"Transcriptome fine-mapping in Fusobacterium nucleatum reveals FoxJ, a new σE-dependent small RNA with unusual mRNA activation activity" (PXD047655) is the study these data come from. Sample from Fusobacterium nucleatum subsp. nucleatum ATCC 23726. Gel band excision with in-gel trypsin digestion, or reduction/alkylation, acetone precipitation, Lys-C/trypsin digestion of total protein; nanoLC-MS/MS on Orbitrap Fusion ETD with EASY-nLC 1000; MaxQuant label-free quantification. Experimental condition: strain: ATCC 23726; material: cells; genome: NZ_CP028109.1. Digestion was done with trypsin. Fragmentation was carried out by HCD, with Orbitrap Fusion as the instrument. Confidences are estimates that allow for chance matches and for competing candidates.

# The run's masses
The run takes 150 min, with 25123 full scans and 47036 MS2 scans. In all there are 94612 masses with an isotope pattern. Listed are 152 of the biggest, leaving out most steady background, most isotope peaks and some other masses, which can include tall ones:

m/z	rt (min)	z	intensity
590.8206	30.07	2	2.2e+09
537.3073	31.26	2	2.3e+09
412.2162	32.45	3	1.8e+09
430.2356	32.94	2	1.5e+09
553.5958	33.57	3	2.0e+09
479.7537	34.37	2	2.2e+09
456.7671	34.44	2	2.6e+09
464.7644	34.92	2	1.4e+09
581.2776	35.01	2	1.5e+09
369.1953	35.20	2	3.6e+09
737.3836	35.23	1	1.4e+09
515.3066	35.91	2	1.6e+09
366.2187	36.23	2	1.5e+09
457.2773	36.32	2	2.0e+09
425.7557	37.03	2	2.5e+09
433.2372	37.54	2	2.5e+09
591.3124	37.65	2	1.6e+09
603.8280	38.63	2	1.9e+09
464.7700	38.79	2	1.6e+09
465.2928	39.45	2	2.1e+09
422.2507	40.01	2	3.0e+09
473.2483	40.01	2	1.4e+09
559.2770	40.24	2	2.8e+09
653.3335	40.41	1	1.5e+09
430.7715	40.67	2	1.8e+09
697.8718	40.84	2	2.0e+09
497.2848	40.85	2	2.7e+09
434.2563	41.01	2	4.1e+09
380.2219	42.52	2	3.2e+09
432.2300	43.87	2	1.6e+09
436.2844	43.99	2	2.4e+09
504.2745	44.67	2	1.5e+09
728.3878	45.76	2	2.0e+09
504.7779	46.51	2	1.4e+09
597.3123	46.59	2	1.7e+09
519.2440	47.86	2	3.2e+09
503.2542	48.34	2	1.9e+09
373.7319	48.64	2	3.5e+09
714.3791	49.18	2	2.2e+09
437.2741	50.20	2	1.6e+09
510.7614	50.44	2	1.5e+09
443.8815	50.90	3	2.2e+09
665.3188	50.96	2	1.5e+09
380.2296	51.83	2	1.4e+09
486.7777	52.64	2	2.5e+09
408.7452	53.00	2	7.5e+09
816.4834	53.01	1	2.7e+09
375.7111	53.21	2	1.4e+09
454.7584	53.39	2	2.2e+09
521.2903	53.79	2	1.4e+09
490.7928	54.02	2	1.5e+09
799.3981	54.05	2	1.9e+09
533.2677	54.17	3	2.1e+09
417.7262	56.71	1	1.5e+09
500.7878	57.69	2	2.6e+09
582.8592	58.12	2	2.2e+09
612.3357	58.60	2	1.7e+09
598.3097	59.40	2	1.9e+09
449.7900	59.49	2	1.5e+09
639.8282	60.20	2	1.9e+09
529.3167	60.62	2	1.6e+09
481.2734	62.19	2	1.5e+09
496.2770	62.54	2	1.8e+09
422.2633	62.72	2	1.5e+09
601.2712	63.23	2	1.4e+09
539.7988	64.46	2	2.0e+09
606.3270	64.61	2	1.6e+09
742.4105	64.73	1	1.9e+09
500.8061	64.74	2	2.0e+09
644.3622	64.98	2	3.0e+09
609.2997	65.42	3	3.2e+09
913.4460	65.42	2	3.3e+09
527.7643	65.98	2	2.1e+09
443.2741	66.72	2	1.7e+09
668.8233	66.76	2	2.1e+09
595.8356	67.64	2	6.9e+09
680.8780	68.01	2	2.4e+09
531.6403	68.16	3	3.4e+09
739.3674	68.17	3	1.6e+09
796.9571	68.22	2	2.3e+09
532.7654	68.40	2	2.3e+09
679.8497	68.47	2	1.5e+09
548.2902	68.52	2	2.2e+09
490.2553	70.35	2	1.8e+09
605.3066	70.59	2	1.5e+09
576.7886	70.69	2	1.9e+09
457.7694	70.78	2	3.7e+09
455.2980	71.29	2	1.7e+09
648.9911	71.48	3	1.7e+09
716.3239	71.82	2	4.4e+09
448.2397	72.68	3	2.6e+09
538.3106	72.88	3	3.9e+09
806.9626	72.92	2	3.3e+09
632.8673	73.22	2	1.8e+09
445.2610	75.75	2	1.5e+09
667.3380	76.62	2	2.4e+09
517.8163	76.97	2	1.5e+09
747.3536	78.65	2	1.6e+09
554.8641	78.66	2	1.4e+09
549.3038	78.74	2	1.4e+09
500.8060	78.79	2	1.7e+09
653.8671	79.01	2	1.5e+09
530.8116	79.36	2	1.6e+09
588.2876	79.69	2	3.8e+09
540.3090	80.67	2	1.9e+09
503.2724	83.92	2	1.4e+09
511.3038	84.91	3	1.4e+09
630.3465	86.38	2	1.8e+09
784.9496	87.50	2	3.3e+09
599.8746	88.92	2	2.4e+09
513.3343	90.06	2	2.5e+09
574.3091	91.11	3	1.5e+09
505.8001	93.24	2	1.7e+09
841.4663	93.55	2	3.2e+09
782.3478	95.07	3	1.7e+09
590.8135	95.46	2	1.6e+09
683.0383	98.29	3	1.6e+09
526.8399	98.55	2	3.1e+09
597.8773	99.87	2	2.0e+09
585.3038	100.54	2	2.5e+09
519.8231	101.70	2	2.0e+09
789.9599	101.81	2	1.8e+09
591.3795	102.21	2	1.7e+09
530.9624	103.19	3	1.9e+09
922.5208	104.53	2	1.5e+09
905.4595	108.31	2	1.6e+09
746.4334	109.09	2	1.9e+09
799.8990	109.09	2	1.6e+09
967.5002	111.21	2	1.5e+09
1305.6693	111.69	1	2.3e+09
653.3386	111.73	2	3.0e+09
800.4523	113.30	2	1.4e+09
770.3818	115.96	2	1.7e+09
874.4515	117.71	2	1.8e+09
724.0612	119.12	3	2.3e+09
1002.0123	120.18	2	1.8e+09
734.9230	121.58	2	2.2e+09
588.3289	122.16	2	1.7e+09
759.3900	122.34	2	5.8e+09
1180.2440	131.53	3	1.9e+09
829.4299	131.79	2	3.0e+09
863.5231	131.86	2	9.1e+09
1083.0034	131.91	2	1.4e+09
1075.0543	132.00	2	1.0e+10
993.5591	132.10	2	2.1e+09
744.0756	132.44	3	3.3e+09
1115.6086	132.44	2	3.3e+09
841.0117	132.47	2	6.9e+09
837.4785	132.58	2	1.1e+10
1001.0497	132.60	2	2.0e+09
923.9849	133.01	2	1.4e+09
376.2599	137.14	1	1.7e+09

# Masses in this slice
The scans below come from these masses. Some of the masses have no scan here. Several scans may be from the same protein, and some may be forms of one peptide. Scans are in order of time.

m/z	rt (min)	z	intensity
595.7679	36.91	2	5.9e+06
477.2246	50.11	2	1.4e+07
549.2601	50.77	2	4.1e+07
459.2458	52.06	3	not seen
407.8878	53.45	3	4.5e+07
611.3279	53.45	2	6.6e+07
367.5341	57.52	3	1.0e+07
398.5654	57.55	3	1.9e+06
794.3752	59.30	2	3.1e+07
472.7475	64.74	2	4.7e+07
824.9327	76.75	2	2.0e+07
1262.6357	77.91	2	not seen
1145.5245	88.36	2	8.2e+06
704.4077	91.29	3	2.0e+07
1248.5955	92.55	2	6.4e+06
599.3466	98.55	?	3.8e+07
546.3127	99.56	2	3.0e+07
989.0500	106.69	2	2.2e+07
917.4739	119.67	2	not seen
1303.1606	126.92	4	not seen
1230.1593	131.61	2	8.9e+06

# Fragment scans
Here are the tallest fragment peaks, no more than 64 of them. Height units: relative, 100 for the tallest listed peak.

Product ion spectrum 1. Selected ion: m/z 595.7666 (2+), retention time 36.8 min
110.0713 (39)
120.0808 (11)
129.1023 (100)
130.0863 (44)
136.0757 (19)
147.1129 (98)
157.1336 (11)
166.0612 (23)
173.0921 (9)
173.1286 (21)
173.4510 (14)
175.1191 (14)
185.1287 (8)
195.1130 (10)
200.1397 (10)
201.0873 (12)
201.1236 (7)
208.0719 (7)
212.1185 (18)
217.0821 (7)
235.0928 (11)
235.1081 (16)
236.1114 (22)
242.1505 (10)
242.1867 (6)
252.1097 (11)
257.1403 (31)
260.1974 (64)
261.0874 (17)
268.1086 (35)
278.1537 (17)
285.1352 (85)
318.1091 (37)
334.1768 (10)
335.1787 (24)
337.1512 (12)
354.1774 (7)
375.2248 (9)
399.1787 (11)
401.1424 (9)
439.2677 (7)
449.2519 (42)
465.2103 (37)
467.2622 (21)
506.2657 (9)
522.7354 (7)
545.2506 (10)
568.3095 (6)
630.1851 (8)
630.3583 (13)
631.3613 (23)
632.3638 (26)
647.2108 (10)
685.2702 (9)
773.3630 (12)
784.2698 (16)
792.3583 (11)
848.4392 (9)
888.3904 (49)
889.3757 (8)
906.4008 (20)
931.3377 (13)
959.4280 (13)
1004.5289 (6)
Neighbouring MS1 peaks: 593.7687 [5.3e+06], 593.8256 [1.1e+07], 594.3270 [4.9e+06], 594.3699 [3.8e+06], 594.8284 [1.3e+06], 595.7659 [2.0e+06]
Ranking:
1. FHNGNDMDIK 99%
Protein: ABC transporter, substrate-binding protein, family 5 (dppA, D5RB36)
Explained peaks: 110.0713 [H immonium], 120.0808 [F immonium], 129.1023 [y1-H2O], 130.0863 [y1-NH3], 147.1129 [y1], 242.1867 [y2-H2O], 257.1403 [a2], 260.1974 [y2], 285.1352 [b2], 375.2248 [y3], 399.1787 [b3], 401.1424 [int NGND], 506.2657 [y4], 685.2702 [b6], 792.3583 [y7], 888.3904 [y8-H2O], 889.3757 [y8-NH3], 906.4008 [y8], 931.3377 [b8]

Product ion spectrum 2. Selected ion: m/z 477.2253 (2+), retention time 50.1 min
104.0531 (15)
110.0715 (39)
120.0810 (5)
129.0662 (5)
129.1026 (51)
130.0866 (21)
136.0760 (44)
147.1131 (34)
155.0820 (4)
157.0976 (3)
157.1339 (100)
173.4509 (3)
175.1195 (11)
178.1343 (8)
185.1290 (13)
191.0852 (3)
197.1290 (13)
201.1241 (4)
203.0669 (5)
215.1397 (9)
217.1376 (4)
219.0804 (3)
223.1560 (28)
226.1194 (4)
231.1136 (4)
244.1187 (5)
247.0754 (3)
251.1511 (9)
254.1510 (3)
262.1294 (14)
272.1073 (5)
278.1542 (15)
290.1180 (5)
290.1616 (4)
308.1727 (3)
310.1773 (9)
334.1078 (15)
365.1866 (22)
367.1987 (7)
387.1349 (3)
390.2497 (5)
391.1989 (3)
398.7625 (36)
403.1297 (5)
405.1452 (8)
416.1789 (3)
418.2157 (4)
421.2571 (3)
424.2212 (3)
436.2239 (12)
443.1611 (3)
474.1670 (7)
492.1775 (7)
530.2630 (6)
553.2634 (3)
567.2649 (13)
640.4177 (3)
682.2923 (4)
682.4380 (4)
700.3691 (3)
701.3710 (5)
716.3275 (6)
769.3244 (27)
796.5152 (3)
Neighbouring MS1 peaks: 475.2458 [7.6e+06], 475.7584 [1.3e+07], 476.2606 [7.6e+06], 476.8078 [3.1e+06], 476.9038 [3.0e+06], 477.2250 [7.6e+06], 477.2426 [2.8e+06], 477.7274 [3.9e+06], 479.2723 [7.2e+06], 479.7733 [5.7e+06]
Ranking:
1. AISDMASMK 99%
Protein: ABC transporter, substrate-binding protein, family 5 (oppA, D5RFD6)
Explained peaks: 104.0531 [M immonium], 129.1026 [y1-H2O], 130.0866 [y1-NH3], 147.1131 [y1], 157.1339 [a2], 185.1290 [b2], 254.1510 [b3-H2O], 272.1073 [int MAS-H2O], 278.1542 [y2], 290.1180 [int MAS], 334.1078 [int SDM], 365.1866 [y3], 405.1452 [int SDMA], 418.2157 [y4-H2O], 436.2239 [y4], 567.2649 [y5], 682.2923 [y6], 769.3244 [y7]
Looks chimeric with: HIGIYGYK/2 at m/z 475.76, with 251.1511 [b2], 308.1727 [b3], 310.1773 [y2], 367.1987 [y3], 421.2571 [b4], 530.2630 [y4], 700.3691 [y6]

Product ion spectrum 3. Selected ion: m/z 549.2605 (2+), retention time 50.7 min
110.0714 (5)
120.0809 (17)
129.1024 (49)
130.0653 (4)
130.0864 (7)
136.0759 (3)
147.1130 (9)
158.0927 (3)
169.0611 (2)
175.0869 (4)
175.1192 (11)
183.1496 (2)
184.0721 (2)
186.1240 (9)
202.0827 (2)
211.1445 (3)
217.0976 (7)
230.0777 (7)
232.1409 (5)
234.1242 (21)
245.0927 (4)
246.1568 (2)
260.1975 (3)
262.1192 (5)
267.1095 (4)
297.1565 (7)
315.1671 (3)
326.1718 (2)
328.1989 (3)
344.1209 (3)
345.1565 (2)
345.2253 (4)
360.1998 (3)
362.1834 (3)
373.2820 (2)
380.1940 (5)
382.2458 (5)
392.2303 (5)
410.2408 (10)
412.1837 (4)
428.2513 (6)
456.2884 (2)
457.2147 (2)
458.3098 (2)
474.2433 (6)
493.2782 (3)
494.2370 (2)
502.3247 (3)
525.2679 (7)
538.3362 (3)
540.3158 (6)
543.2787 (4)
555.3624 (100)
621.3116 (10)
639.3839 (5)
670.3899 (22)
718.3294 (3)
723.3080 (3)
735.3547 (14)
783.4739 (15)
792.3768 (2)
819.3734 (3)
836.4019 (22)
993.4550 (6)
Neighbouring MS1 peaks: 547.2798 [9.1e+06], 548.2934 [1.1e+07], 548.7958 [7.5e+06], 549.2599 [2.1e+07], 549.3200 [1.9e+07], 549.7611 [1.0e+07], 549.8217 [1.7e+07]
Ranking:
1. NFTNFNNAR 99%
Protein: ABC transporter, substrate-binding protein, family 5 (dppA, D5RB36)
Explained peaks: 120.0809 [F immonium], 158.0927 [y1-NH3], 175.1192 [y1], 234.1242 [a2], 245.0927 [b2-NH3], 246.1568 [y2], 262.1192 [b2], 345.1565 [b3-H2O], 360.1998 [y3], 457.2147 [y4-NH3], 474.2433 [y4], 621.3116 [y5], 718.3294 [y6-NH3], 735.3547 [y6], 819.3734 [y7-NH3], 836.4019 [y7]
Looks chimeric with: EGKIDPIIGR/2 at m/z 549.32, with 232.1409 [y2], 315.1671 [b3], 345.2253 [y3], 428.2513 [b4], 458.3098 [y4], 543.2787 [b5], 555.3624 [y5], 670.3899 [y6], 783.4739 [y7]

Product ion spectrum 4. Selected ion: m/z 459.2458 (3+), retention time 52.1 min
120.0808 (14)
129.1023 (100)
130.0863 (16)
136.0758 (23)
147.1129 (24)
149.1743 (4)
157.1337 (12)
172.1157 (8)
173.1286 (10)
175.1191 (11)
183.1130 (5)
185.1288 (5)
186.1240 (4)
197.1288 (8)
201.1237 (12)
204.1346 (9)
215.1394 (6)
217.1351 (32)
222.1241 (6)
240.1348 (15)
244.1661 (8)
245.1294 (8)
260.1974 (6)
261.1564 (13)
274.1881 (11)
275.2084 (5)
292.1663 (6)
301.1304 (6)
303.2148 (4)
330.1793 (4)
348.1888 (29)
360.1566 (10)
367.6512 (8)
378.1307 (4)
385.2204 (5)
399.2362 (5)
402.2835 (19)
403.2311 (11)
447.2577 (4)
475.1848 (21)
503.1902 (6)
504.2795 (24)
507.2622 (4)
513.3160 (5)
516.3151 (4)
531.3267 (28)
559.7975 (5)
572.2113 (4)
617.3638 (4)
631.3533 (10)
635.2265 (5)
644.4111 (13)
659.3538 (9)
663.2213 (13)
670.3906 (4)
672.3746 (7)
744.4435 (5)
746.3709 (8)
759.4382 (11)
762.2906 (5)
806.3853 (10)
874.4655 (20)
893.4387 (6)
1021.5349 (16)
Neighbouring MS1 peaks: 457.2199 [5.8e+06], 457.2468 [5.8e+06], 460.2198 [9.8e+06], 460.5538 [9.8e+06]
Ranking:
1. EKPFDDIEVRK 99%
Protein: ABC transporter, substrate-binding protein, family 5 (dppA, D5RB36)
Explained peaks: 120.0808 [F immonium], 129.1023 [y1-H2O], 130.0863 [y1-NH3], 147.1129 [y1], 240.1348 [b2-H2O], 303.2148 [y2], 360.1566 [int PFD], 378.1307 [int FDD], 385.2204 [int EVR], 402.2835 [y3], 475.1848 [int PFDD], 513.3160 [y4-H2O], 531.3267 [y4], 559.7975 [y9++], 644.4111 [y5], 759.4382 [y6], 874.4655 [y7], 1021.5349 [y8]

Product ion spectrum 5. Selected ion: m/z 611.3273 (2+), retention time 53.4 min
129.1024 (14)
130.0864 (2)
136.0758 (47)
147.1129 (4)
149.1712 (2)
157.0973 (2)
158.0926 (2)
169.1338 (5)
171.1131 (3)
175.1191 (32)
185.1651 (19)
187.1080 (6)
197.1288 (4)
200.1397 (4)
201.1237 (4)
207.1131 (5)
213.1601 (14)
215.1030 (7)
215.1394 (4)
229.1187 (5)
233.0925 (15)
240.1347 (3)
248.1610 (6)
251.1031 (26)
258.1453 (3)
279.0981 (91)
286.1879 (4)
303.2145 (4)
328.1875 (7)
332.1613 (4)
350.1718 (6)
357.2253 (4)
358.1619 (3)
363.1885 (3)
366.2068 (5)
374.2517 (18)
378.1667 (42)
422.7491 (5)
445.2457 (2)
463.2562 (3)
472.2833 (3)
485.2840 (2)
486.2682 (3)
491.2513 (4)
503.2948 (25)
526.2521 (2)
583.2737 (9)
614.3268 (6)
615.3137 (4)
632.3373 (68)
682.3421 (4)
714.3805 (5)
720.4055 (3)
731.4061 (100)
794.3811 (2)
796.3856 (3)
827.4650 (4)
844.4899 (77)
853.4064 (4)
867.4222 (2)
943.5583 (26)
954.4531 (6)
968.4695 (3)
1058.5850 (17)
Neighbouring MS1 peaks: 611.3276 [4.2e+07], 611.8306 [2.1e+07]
Ranking:
1. YDVLVEEAKR 99%
Protein: ABC transporter, substrate-binding protein, family 5 (dppA, D5RB36)
Explained peaks: 136.0758 [Y immonium], 158.0926 [y1-NH3], 175.1191 [y1], 185.1651 [int VL-CO], 187.1080 [int DV-CO], 200.1397 [int AK], 201.1237 [int VE-CO], 213.1601 [int VL], 215.1030 [int DV], 229.1187 [int VE], 251.1031 [a2], 279.0981 [b2], 286.1879 [y2-NH3], 303.2145 [y2], 328.1875 [int DVL], 350.1718 [a3], 357.2253 [y3-NH3], 358.1619 [int VEE], 366.2068 [y6++], 374.2517 [y3], 378.1667 [b3], 422.7491 [y7++], 463.2562 [a4], 472.2833 [y8++], 485.2840 [y4-H2O], 486.2682 [y4-NH3], 491.2513 [b4], 503.2948 [y4], 614.3268 [y5-H2O], 615.3137 [y5-NH3], 632.3373 [y5], 714.3805 [y6-NH3], 731.4061 [y6], 827.4650 [y7-NH3], 844.4899 [y7], 943.5583 [y8], 1058.5850 [y9]

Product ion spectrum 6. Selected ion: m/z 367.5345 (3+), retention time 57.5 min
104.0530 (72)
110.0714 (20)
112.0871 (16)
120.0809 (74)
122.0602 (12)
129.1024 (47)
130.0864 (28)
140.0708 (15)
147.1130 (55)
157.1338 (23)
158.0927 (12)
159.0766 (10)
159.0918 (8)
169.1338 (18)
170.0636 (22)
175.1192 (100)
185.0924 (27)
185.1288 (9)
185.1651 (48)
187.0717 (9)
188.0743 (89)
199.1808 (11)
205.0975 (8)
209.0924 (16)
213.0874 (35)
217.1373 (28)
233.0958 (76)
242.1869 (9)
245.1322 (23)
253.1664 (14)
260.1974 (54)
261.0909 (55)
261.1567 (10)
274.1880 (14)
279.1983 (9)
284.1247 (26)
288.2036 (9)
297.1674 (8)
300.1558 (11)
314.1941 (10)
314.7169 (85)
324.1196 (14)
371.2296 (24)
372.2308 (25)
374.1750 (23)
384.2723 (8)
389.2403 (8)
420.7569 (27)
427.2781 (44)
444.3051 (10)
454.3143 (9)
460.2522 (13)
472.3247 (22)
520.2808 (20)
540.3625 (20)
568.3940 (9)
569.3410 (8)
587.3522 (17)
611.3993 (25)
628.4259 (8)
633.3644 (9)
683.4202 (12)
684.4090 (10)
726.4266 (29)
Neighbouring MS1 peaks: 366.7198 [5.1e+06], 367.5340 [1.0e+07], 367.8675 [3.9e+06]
Ranking:
1. MEPDAILRR 99%
Protein: ABC transporter, substrate-binding protein, family 5 (dppA, D5RB36)
Explained peaks: 104.0530 [M immonium], 112.0871 [R-NH3 immonium], 158.0927 [y1-NH3], 175.1192 [y1], 233.0958 [a2], 261.0909 [b2], 279.1983 [y4++], 284.1247 [int PDA], 300.1558 [int DAI], 314.1941 [y2-NH3], 314.7169 [y5++], 372.2308 [y6++], 420.7569 [y7++], 427.2781 [y3-NH3], 444.3051 [y3], 454.3143 [int AILR], 540.3625 [y4-NH3], 611.3993 [y5-NH3], 628.4259 [y5], 726.4266 [y6-NH3]

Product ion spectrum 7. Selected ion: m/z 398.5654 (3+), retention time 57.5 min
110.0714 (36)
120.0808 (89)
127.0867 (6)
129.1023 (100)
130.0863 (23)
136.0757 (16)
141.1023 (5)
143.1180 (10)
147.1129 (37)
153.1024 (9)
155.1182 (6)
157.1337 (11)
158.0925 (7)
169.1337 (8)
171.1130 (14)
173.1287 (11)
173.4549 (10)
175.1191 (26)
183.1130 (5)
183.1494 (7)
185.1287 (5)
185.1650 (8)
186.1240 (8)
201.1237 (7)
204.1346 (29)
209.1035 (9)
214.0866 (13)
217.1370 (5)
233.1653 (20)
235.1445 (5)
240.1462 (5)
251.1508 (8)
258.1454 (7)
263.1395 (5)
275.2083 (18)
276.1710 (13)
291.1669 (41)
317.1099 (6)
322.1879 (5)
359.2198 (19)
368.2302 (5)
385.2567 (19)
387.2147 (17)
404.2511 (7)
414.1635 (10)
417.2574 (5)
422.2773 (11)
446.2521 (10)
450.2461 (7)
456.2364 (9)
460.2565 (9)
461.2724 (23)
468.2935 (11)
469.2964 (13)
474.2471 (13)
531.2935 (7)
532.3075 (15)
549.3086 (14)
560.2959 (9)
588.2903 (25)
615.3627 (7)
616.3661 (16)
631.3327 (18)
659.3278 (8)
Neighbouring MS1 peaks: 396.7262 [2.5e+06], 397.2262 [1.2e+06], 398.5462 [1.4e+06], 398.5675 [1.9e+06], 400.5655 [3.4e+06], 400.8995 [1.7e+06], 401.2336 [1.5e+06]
Ranking:
1. KYVASLAGLSGK 90%
Protein: ABC transporter, substrate-binding protein, family 5 (dppA, D5RB36)
Explained peaks: 129.1023 [y1-H2O], 130.0863 [y1-NH3], 136.0757 [Y immonium], 147.1129 [y1], 186.1240 [y2-H2O], 204.1346 [y2], 258.1454 [y6-NH3++], 291.1669 [y3], 387.2147 [b8-NH3++], 404.2511 [y4], 461.2724 [y5], 531.2935 [b5-H2O], 532.3075 [y6], 549.3086 [b5]

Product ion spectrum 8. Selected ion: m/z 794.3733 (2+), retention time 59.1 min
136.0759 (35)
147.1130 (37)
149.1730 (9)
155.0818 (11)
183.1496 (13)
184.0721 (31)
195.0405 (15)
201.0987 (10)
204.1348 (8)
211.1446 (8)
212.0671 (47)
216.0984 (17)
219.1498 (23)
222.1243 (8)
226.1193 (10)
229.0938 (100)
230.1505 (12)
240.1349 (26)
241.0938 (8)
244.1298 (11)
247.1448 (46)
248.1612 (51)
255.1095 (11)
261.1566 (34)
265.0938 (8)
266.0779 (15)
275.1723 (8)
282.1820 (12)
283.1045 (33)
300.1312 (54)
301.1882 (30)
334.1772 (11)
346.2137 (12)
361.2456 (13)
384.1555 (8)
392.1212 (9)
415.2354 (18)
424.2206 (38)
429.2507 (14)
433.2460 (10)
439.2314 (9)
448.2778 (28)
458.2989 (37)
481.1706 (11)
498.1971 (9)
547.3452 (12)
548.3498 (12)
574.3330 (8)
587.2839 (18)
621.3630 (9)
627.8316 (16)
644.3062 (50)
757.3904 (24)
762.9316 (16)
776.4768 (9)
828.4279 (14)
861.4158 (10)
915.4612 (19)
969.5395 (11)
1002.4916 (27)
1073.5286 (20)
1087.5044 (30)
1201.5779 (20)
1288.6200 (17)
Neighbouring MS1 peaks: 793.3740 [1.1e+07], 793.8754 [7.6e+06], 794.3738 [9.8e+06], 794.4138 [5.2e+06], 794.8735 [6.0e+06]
Ranking:
1. NNASGAASSALGYYNK 99%
Protein: Hep/Hag repeat protein (HMPREF0397_1721, D5RET6)
Explained peaks: 136.0759 [Y immonium], 147.1130 [y1], 201.0987 [a2], 212.0671 [b2-NH3], 216.0984 [int ASG], 229.0938 [b2], 244.1298 [y2-NH3], 261.1566 [y2], 283.1045 [b3-NH3], 300.1312 [b3], 334.1772 [int LGY], 384.1555 [int GYY], 424.2206 [y3], 498.1971 [b6-NH3], 587.2839 [y4], 644.3062 [y5], 757.3904 [y6], 828.4279 [y7], 915.4612 [y8], 1002.4916 [y9], 1073.5286 [y10], 1201.5779 [y12], 1288.6200 [y13]

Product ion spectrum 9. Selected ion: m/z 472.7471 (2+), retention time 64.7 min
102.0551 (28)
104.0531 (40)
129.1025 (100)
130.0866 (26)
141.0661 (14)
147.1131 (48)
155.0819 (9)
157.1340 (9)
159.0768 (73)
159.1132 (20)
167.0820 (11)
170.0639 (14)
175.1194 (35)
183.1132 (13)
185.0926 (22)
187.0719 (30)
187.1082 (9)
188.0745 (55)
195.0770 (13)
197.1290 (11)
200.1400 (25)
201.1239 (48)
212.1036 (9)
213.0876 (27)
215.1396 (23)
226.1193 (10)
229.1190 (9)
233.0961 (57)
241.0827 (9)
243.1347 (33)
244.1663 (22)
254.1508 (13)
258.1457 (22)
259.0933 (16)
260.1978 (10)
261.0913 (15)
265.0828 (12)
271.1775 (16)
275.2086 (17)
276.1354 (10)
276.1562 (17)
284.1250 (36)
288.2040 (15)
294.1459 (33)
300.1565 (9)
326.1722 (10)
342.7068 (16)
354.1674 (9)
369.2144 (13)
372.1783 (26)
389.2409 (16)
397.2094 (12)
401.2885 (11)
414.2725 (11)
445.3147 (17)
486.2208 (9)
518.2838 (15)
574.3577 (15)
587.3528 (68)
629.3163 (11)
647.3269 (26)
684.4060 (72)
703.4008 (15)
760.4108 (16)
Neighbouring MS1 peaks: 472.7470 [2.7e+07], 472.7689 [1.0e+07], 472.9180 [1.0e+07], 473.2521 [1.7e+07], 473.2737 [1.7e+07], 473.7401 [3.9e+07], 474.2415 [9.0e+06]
Relative to scan 6, this peptide measures about 156.10 Da lighter. Recurring here: scan 6's b2 and y1. Moved by the same mass, divided by the ion's charge: that scan's y3 to 288.2040 (y2 here), y7++ to 342.7068 (y6++ here).
Ranking:
1. MEPDAILR 98%
Protein: ABC transporter, substrate-binding protein, family 5 (dppA, D5RB36)
Explained peaks: 102.0551 [E immonium], 104.0531 [M immonium], 175.1194 [y1], 233.0961 [a2], 261.0913 [b2], 271.1775 [y2-NH3], 284.1250 [int PDA], 288.2040 [y2], 342.7068 [y6++], 397.2094 [int PDAI], 401.2885 [y3], 587.3528 [y5], 684.4060 [y6]
Looks chimeric with: DALEELEK/2 at m/z 473.74, with 147.1131 [y1], 187.0719 [b2], 276.1562 [y2], 300.1565 [b3], 389.2409 [y3], 518.2838 [y4], 647.3269 [y5], 760.4108 [y6]

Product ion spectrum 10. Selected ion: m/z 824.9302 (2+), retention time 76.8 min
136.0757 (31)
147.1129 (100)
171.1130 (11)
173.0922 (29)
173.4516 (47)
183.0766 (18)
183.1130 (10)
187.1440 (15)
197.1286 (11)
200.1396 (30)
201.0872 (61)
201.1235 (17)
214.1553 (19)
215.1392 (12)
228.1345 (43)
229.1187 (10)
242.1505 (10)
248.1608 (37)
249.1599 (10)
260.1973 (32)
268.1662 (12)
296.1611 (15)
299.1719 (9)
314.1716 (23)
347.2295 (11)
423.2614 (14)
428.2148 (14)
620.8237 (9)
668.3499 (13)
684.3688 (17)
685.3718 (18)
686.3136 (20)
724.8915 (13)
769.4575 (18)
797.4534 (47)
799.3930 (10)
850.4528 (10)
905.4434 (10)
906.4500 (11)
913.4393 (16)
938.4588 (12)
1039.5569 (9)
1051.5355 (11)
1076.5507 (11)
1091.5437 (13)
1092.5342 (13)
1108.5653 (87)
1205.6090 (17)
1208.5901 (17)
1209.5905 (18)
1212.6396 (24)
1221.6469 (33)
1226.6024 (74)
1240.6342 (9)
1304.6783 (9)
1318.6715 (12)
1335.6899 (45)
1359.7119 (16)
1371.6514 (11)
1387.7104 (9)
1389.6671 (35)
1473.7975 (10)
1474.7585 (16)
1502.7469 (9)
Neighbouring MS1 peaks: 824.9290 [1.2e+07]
Ranking:
1. EAINLGLDREDYIK 99%
Protein: ABC transporter, substrate-binding protein, family 5 (oppA, D5RFD6)
Explained peaks: 136.0757 [Y immonium], 147.1129 [y1], 171.1130 [int LG], 173.0922 [a2], 183.0766 [b2-H2O], 200.1396 [int IN-CO], 201.0872 [b2], 201.1235 [int LD-CO], 228.1345 [int IN], 229.1187 [int LD], 260.1973 [y2], 296.1611 [b3-H2O], 299.1719 [int AIN], 314.1716 [b3], 423.2614 [y3], 428.2148 [b4], 668.3499 [y11++], 724.8915 [y12++], 938.4588 [y7], 1051.5355 [y8], 1091.5437 [y9-NH3], 1108.5653 [y9], 1208.5901 [b11-H2O], 1209.5905 [b11-H2O iso1], 1221.6469 [y10], 1226.6024 [b11], 1318.6715 [y11-NH3], 1335.6899 [y11], 1371.6514 [b12-H2O], 1389.6671 [b12], 1474.7585 [a13], 1502.7469 [b13]

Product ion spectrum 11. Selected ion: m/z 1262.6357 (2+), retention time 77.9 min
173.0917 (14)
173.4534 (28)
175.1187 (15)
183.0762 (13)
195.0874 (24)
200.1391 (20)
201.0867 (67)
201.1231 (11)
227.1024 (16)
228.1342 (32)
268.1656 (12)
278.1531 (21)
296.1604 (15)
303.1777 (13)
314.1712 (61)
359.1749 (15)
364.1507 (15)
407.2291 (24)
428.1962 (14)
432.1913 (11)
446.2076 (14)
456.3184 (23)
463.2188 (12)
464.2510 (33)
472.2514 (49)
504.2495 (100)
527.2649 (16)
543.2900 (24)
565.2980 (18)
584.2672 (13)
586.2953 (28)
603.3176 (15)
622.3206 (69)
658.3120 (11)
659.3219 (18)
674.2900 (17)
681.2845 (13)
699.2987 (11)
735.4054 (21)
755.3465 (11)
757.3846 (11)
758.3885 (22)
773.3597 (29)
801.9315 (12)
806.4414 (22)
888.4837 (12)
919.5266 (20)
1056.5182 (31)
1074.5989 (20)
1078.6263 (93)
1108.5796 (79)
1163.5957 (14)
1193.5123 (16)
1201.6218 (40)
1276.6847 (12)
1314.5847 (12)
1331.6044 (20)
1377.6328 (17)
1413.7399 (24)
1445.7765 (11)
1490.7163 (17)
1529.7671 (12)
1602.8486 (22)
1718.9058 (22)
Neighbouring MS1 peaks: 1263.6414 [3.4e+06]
Ranking:
1. EAIVPDENKDHLEDIAIGTGPYK 99%
Protein: ABC transporter, substrate-binding protein, family 5 (dppA, D5RB36)
Explained peaks: 173.0917 [a2], 183.0762 [b2-H2O], 201.0867 [b2], 296.1604 [b3-H2O], 314.1712 [b3], 407.2291 [y3], 464.2510 [y4], 565.2980 [y5], 584.2672 [int PDENK], 622.3206 [y6], 699.2987 [int PDENKD], 735.4054 [y7], 806.4414 [y8], 919.5266 [y9], 1056.5182 [y19++], 1163.5957 [y11], 1276.6847 [y12], 1413.7399 [y13], 1490.7163 [b13]

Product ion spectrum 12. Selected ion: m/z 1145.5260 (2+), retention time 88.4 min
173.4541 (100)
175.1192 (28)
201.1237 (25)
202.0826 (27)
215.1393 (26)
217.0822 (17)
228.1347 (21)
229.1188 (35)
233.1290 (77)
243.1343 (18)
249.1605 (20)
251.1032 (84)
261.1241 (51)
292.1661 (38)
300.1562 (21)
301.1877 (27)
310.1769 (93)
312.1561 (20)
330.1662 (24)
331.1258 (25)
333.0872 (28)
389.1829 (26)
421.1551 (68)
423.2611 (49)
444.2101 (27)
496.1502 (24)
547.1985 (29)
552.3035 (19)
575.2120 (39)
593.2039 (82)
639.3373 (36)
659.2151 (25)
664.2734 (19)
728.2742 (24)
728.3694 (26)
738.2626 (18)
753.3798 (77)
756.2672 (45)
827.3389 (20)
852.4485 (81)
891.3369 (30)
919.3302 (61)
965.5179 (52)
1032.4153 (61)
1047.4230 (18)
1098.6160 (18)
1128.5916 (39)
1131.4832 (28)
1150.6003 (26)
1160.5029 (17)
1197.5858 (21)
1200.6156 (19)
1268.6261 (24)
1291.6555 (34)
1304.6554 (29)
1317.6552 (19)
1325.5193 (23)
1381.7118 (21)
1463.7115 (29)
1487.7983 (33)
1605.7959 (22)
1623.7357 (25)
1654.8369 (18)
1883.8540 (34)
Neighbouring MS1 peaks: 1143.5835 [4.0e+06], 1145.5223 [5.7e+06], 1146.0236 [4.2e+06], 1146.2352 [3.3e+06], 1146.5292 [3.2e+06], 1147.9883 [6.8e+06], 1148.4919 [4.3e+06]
Ranking:
1. DYKPYC[+57.0215]GDYYIVNSELYK 99%
Protein: ABC transporter, substrate-binding protein, family 5 (oppA, D5RFD6)
Explained peaks: 251.1032 [a2], 292.1661 [y2-H2O], 310.1769 [y2], 312.1561 [int SEL-H2O], 330.1662 [int SEL], 331.1258 [int NSE], 333.0872 [int C[+57.0215]GD], 389.1829 [b3-H2O], 421.1551 [int PYC[+57.0215]], 423.2611 [y3], 444.2101 [int NSEL], 496.1502 [int YC[+57.0215]GD], 552.3035 [y4], 593.2039 [int PYC[+57.0215]GD], 639.3373 [y5], 753.3798 [y6], 756.2672 [int PYC[+57.0215]GDY], 827.3389 [b6], 852.4485 [y7], 1128.5916 [y9], 1291.6555 [y10], 1325.5193 [b10], 1463.7115 [y12], 1623.7357 [y13], 1883.8540 [y15]

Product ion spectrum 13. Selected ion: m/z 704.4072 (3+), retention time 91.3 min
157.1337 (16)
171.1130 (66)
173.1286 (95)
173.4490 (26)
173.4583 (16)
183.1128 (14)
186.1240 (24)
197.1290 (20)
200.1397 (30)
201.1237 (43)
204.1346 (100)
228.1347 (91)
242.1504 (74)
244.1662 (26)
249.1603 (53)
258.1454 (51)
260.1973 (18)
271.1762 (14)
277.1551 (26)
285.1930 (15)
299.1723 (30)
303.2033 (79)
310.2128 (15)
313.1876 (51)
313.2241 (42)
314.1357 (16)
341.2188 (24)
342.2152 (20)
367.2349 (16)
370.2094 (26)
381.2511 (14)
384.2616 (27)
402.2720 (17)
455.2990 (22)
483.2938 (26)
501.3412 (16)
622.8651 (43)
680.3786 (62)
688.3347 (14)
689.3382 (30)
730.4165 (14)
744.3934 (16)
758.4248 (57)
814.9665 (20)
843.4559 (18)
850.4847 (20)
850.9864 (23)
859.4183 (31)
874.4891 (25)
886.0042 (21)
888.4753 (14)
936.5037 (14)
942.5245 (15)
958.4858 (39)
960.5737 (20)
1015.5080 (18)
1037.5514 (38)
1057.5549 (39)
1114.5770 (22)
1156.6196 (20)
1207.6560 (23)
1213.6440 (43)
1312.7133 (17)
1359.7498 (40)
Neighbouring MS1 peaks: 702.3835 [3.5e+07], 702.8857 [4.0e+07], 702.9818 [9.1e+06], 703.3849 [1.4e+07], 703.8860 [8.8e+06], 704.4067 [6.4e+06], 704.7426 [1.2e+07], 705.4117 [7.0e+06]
Ranking:
1. AINLAIDKNK[+57.0215]VIQLAMNGK 20%
2. AINLAIDK[+57.0215]NKVIQLAMNGK 15%
The peaks do not settle the modification site.
Protein: ABC transporter, substrate-binding protein, family 5 (dppA, D5RB36), if the peptide is right
Explained peaks (best match): 157.1337 [a2], 186.1240 [y2-H2O], 204.1346 [y2], 271.1762 [a3], 299.1723 [b3], 455.2990 [a5], 483.2938 [b5], 758.4248 [y13++], 814.9665 [y14++], 850.4847 [y15++], 850.9864 [y15++ iso1], 874.4891 [y8]

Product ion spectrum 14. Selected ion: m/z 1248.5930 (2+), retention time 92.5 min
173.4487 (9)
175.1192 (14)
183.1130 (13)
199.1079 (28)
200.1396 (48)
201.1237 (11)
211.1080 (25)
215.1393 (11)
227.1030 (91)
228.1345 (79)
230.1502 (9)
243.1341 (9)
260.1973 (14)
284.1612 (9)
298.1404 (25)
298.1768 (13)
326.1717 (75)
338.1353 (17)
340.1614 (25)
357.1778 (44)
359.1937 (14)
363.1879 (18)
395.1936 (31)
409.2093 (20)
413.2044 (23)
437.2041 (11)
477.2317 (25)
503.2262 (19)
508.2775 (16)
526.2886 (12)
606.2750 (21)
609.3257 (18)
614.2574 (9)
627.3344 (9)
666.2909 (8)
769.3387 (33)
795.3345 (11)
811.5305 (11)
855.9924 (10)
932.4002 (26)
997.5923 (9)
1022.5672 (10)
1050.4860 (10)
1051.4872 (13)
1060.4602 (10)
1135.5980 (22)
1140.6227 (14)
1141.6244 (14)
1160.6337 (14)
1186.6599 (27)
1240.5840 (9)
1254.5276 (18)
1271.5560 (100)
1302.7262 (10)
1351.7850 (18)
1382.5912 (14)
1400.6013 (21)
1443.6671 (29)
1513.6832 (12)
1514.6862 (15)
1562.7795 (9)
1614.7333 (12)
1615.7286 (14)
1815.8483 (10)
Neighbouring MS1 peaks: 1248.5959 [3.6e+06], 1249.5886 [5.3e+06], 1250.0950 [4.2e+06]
Ranking:
1. NLEPEVSLTLEPNQYYENSEK 99%
Protein: ABC transporter, substrate-binding protein, family 5 (oppA, D5RFD6)
Explained peaks: 200.1396 [a2], 211.1080 [b2-NH3], 228.1345 [b2], 326.1717 [int PEV], 340.1614 [int PNQ], 357.1778 [b3], 363.1879 [y3], 413.2044 [int PEVS], 437.2041 [b4-NH3], 477.2317 [y4], 503.2262 [int PNQY], 526.2886 [int PEVSL], 606.2750 [y5], 627.3344 [int PEVSLT], 666.2909 [int PNQYY], 769.3387 [y6], 795.3345 [int PNQYYE], 932.4002 [y7], 1060.4602 [y8], 1254.5276 [y10-NH3], 1271.5560 [y10], 1382.5912 [y11-H2O], 1400.6013 [y11], 1513.6832 [y12], 1514.6862 [y12 iso1], 1614.7333 [y13], 1615.7286 [y13 iso1]

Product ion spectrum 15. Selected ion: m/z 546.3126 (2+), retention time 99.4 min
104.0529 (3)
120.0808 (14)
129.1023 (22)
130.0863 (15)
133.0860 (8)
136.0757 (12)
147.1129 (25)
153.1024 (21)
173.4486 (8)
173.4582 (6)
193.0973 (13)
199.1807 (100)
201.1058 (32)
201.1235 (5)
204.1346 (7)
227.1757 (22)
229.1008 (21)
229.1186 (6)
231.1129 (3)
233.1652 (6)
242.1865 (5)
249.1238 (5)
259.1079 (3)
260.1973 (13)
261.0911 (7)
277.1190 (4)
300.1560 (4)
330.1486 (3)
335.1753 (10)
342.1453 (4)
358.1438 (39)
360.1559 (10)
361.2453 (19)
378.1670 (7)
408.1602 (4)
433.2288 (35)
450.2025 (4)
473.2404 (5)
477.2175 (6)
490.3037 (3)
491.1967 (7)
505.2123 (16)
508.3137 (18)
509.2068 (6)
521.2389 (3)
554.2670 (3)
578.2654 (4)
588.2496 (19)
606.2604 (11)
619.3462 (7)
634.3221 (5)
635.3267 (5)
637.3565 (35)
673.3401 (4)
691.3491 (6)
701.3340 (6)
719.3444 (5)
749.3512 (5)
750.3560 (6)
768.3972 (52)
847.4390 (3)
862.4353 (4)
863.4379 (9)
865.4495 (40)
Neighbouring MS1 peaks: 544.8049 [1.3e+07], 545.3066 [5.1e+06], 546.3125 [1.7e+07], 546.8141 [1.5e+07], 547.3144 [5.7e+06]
Ranking:
1. LLPMEFTLK 99%
Protein: ABC transporter, substrate-binding protein, family 5 (dppA, D5RB36)
Explained peaks: 104.0529 [M immonium], 120.0808 [F immonium], 129.1023 [y1-H2O], 130.0863 [y1-NH3], 147.1129 [y1], 199.1807 [a2], 201.1058 [int PM-CO], 227.1757 [b2], 229.1008 [int PM], 231.1129 [int FT-H2O], 242.1865 [y2-H2O], 249.1238 [int FT], 259.1079 [int EF-H2O], 260.1973 [y2], 261.0911 [int ME], 277.1190 [int EF], 358.1438 [int PME], 360.1559 [int EFT-H2O], 361.2453 [y3], 378.1670 [int EFT], 408.1602 [int MEF], 433.2288 [y7++], 490.3037 [y4-H2O], 505.2123 [int PMEF], 508.3137 [y4], 509.2068 [int MEFT], 606.2604 [int PMEFT], 619.3462 [y5-H2O], 637.3565 [y5], 719.3444 [int PMEFTL], 768.3972 [y6], 847.4390 [y7-H2O], 865.4495 [y7]
Looks chimeric with: LLIDLADMGK/2 at m/z 544.81, with 204.1346 [y2], 335.1753 [y3], 450.2025 [y4], 521.2389 [y5], 634.3221 [y6], 749.3512 [y7], 862.4353 [y8]

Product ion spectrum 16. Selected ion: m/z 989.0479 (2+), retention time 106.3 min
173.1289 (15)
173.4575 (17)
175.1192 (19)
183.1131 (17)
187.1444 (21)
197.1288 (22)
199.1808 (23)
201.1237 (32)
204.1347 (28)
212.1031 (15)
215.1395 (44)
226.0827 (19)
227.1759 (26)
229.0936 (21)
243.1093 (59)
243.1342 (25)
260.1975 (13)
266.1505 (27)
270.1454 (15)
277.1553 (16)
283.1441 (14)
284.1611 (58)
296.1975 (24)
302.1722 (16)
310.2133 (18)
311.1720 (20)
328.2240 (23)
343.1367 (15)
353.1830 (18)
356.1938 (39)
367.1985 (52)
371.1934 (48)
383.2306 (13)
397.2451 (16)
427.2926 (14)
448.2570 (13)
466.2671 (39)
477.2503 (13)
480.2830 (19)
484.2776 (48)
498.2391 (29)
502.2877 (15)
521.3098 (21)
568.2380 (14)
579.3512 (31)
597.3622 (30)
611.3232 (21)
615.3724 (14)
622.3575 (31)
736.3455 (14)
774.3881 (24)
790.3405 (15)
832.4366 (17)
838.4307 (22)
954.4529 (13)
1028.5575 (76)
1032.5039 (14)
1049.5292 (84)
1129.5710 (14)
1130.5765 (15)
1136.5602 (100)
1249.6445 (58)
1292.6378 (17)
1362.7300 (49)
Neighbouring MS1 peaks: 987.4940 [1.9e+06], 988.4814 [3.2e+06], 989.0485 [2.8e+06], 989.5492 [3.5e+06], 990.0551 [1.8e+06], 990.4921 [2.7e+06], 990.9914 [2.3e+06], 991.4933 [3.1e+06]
Ranking:
1. ISTVTILISPNSETNFLK 99%
Protein: ABC transporter, substrate-binding protein, family 5 (dppA, D5RB36)
Explained peaks: 173.1289 [a2], 183.1131 [b2-H2O], 201.1237 [b2], 260.1975 [y2], 284.1611 [b3-H2O], 302.1722 [b3], 310.2133 [int TIL-H2O], 328.2240 [int TIL], 383.2306 [b4-H2O], 427.2926 [int VTIL], 484.2776 [b5-H2O], 502.2877 [b5], 521.3098 [y4], 597.3622 [b6-H2O], 615.3724 [b6], 622.3575 [y5], 838.4307 [y7], 1032.5039 [y9-NH3], 1049.5292 [y9], 1136.5602 [y10], 1249.6445 [y11], 1362.7300 [y12]
Looks chimeric with: LENNNVYANAVYLMYGK/2 at m/z 988.49, with 204.1347 [y2], 243.1342 [b2], 367.1985 [y3], 498.2391 [y4], 611.3232 [y5], 774.3881 [y6], 1129.5710 [y10], 1292.6378 [y11]

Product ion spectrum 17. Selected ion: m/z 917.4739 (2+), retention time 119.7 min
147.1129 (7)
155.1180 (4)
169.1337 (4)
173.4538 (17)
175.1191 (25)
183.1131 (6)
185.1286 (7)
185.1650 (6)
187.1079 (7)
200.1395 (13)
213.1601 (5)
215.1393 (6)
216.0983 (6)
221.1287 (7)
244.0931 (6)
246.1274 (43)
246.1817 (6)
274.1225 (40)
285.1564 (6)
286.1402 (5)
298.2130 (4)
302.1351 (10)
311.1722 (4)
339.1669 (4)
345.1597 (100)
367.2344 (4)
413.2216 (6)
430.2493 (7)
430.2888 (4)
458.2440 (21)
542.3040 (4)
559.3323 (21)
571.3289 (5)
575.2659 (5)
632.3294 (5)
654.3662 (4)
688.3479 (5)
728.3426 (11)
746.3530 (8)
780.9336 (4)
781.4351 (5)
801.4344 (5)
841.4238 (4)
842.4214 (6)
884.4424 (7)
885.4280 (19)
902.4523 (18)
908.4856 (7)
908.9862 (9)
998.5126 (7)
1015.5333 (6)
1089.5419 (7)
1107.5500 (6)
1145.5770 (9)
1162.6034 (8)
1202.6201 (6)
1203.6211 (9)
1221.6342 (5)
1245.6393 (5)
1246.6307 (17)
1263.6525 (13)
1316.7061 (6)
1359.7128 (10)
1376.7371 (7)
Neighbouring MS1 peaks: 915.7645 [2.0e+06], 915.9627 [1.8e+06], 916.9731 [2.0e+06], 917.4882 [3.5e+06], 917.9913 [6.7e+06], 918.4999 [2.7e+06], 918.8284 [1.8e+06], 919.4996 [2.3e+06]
Ranking:
1. VANGLFAQYFSFAGDVK 25%
Protein: ABC transporter, substrate-binding protein, family 5 (oppA, D5RFD6), if the peptide is right
Explained peaks: 147.1129 [y1], 246.1817 [y2], 285.1564 [b3], 801.4344 [b8]

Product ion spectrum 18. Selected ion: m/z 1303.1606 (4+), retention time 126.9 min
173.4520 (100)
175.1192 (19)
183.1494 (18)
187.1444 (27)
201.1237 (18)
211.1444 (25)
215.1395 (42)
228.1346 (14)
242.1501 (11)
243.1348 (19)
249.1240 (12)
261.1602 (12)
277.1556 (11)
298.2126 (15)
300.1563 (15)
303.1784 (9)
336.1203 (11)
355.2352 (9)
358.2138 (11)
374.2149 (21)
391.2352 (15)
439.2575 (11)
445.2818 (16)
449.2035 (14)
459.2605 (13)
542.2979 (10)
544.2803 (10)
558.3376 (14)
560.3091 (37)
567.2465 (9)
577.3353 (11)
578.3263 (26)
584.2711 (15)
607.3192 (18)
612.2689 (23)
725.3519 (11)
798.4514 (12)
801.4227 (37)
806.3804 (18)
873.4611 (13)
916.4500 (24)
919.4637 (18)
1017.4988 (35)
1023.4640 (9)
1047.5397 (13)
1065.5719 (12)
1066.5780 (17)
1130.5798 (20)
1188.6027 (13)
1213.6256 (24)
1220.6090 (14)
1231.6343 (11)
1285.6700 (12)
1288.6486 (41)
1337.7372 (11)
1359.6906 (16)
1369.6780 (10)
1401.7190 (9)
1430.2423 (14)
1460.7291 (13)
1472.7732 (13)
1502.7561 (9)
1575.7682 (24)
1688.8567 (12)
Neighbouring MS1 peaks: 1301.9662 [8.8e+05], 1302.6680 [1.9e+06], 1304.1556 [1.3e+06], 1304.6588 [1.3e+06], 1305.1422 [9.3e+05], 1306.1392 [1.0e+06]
Ranking: no reliable match

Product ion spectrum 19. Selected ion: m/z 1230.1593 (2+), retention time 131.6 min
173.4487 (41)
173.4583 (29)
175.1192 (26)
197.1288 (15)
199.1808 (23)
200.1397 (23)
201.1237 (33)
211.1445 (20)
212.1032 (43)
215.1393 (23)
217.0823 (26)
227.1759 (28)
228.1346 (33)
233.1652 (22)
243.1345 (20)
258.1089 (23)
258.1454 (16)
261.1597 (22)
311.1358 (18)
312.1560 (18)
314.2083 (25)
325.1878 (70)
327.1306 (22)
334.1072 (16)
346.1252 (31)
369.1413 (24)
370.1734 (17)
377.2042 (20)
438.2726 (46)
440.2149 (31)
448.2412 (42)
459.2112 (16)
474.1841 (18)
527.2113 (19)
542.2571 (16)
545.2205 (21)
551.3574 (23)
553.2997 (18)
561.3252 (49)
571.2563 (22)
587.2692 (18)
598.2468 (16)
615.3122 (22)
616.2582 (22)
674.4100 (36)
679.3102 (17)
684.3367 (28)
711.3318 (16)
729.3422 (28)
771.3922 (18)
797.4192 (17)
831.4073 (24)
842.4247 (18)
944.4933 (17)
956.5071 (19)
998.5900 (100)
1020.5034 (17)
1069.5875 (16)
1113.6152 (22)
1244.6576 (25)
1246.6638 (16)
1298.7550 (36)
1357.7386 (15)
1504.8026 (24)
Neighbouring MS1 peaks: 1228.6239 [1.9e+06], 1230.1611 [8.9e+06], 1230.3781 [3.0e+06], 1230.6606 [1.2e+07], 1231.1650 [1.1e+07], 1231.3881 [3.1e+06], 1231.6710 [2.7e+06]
Ranking:
1. ILSEEQAAIFLMDPNIIIATEK 99%
Protein: ABC transporter, substrate-binding protein, family 5 (dppA, D5RB36)
Explained peaks: 199.1808 [a2], 227.1759 [b2], 258.1454 [y2-H2O], 314.2083 [b3], 325.1878 [int PNI], 327.1306 [int DPN], 346.1252 [int SEE], 377.2042 [y3], 438.2726 [int PNII], 440.2149 [int DPNI], 448.2412 [y4], 459.2112 [int LSEE], 474.1841 [int SEEQ], 551.3574 [int PNIII], 561.3252 [y5], 674.4100 [y6], 771.3922 [b7], 842.4247 [b8], 998.5900 [y9], 1113.6152 [y10], 1244.6576 [y11], 1357.7386 [y12], 1504.8026 [y13]

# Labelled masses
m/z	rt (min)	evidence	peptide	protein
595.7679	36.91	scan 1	FHNGNDMDIK	dppA
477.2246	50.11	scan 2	AISDMASMK	oppA
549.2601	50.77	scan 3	NFTNFNNAR	dppA
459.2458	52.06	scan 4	EKPFDDIEVRK	dppA
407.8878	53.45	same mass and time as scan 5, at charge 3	YDVLVEEAKR	dppA
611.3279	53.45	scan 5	YDVLVEEAKR	dppA
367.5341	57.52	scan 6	MEPDAILRR	dppA
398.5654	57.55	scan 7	KYVASLAGLSGK	dppA
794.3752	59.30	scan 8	NNASGAASSALGYYNK	Hep/Hag repeat protein (D5RET6)
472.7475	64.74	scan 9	MEPDAILR	dppA
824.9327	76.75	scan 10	EAINLGLDREDYIK	oppA
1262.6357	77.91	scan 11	EAIVPDENKDHLEDIAIGTGPYK	dppA
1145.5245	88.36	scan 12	DYKPYC[+57.0215]GDYYIVNSELYK	oppA
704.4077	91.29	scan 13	AINLAIDKNK[+57.0215]VIQLAMNGK (only a guess)	dppA, if the peptide is right
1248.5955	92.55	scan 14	NLEPEVSLTLEPNQYYENSEK	oppA
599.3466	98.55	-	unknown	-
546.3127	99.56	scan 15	LLPMEFTLK	dppA
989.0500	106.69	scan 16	ISTVTILISPNSETNFLK	dppA
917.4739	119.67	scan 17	VANGLFAQYFSFAGDVK (only a guess)	oppA, if the peptide is right
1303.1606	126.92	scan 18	unknown	-
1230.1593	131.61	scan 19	ILSEEQAAIFLMDPNIIIATEK	dppA

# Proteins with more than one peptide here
- Scans 1, 3, 4, 5, 6, 7, 9, 11, 15, 16 and 19: 11 peptides of ABC transporter, substrate-binding protein, family 5 (dppA, D5RB36). These scans cover residues 101-110, 163-185, 210-227, 269-279, 336-344, 389-409, 417-435 and 452-473 of its 495 residues. Scan 13 may belong here too.
- Scans 2, 10, 12 and 14: 4 peptides of ABC transporter, substrate-binding protein, family 5 (oppA, D5RFD6). These scans cover residues 184-204, 212-220, 276-289 and 482-499 of its 499 residues. Scan 17 may belong here too.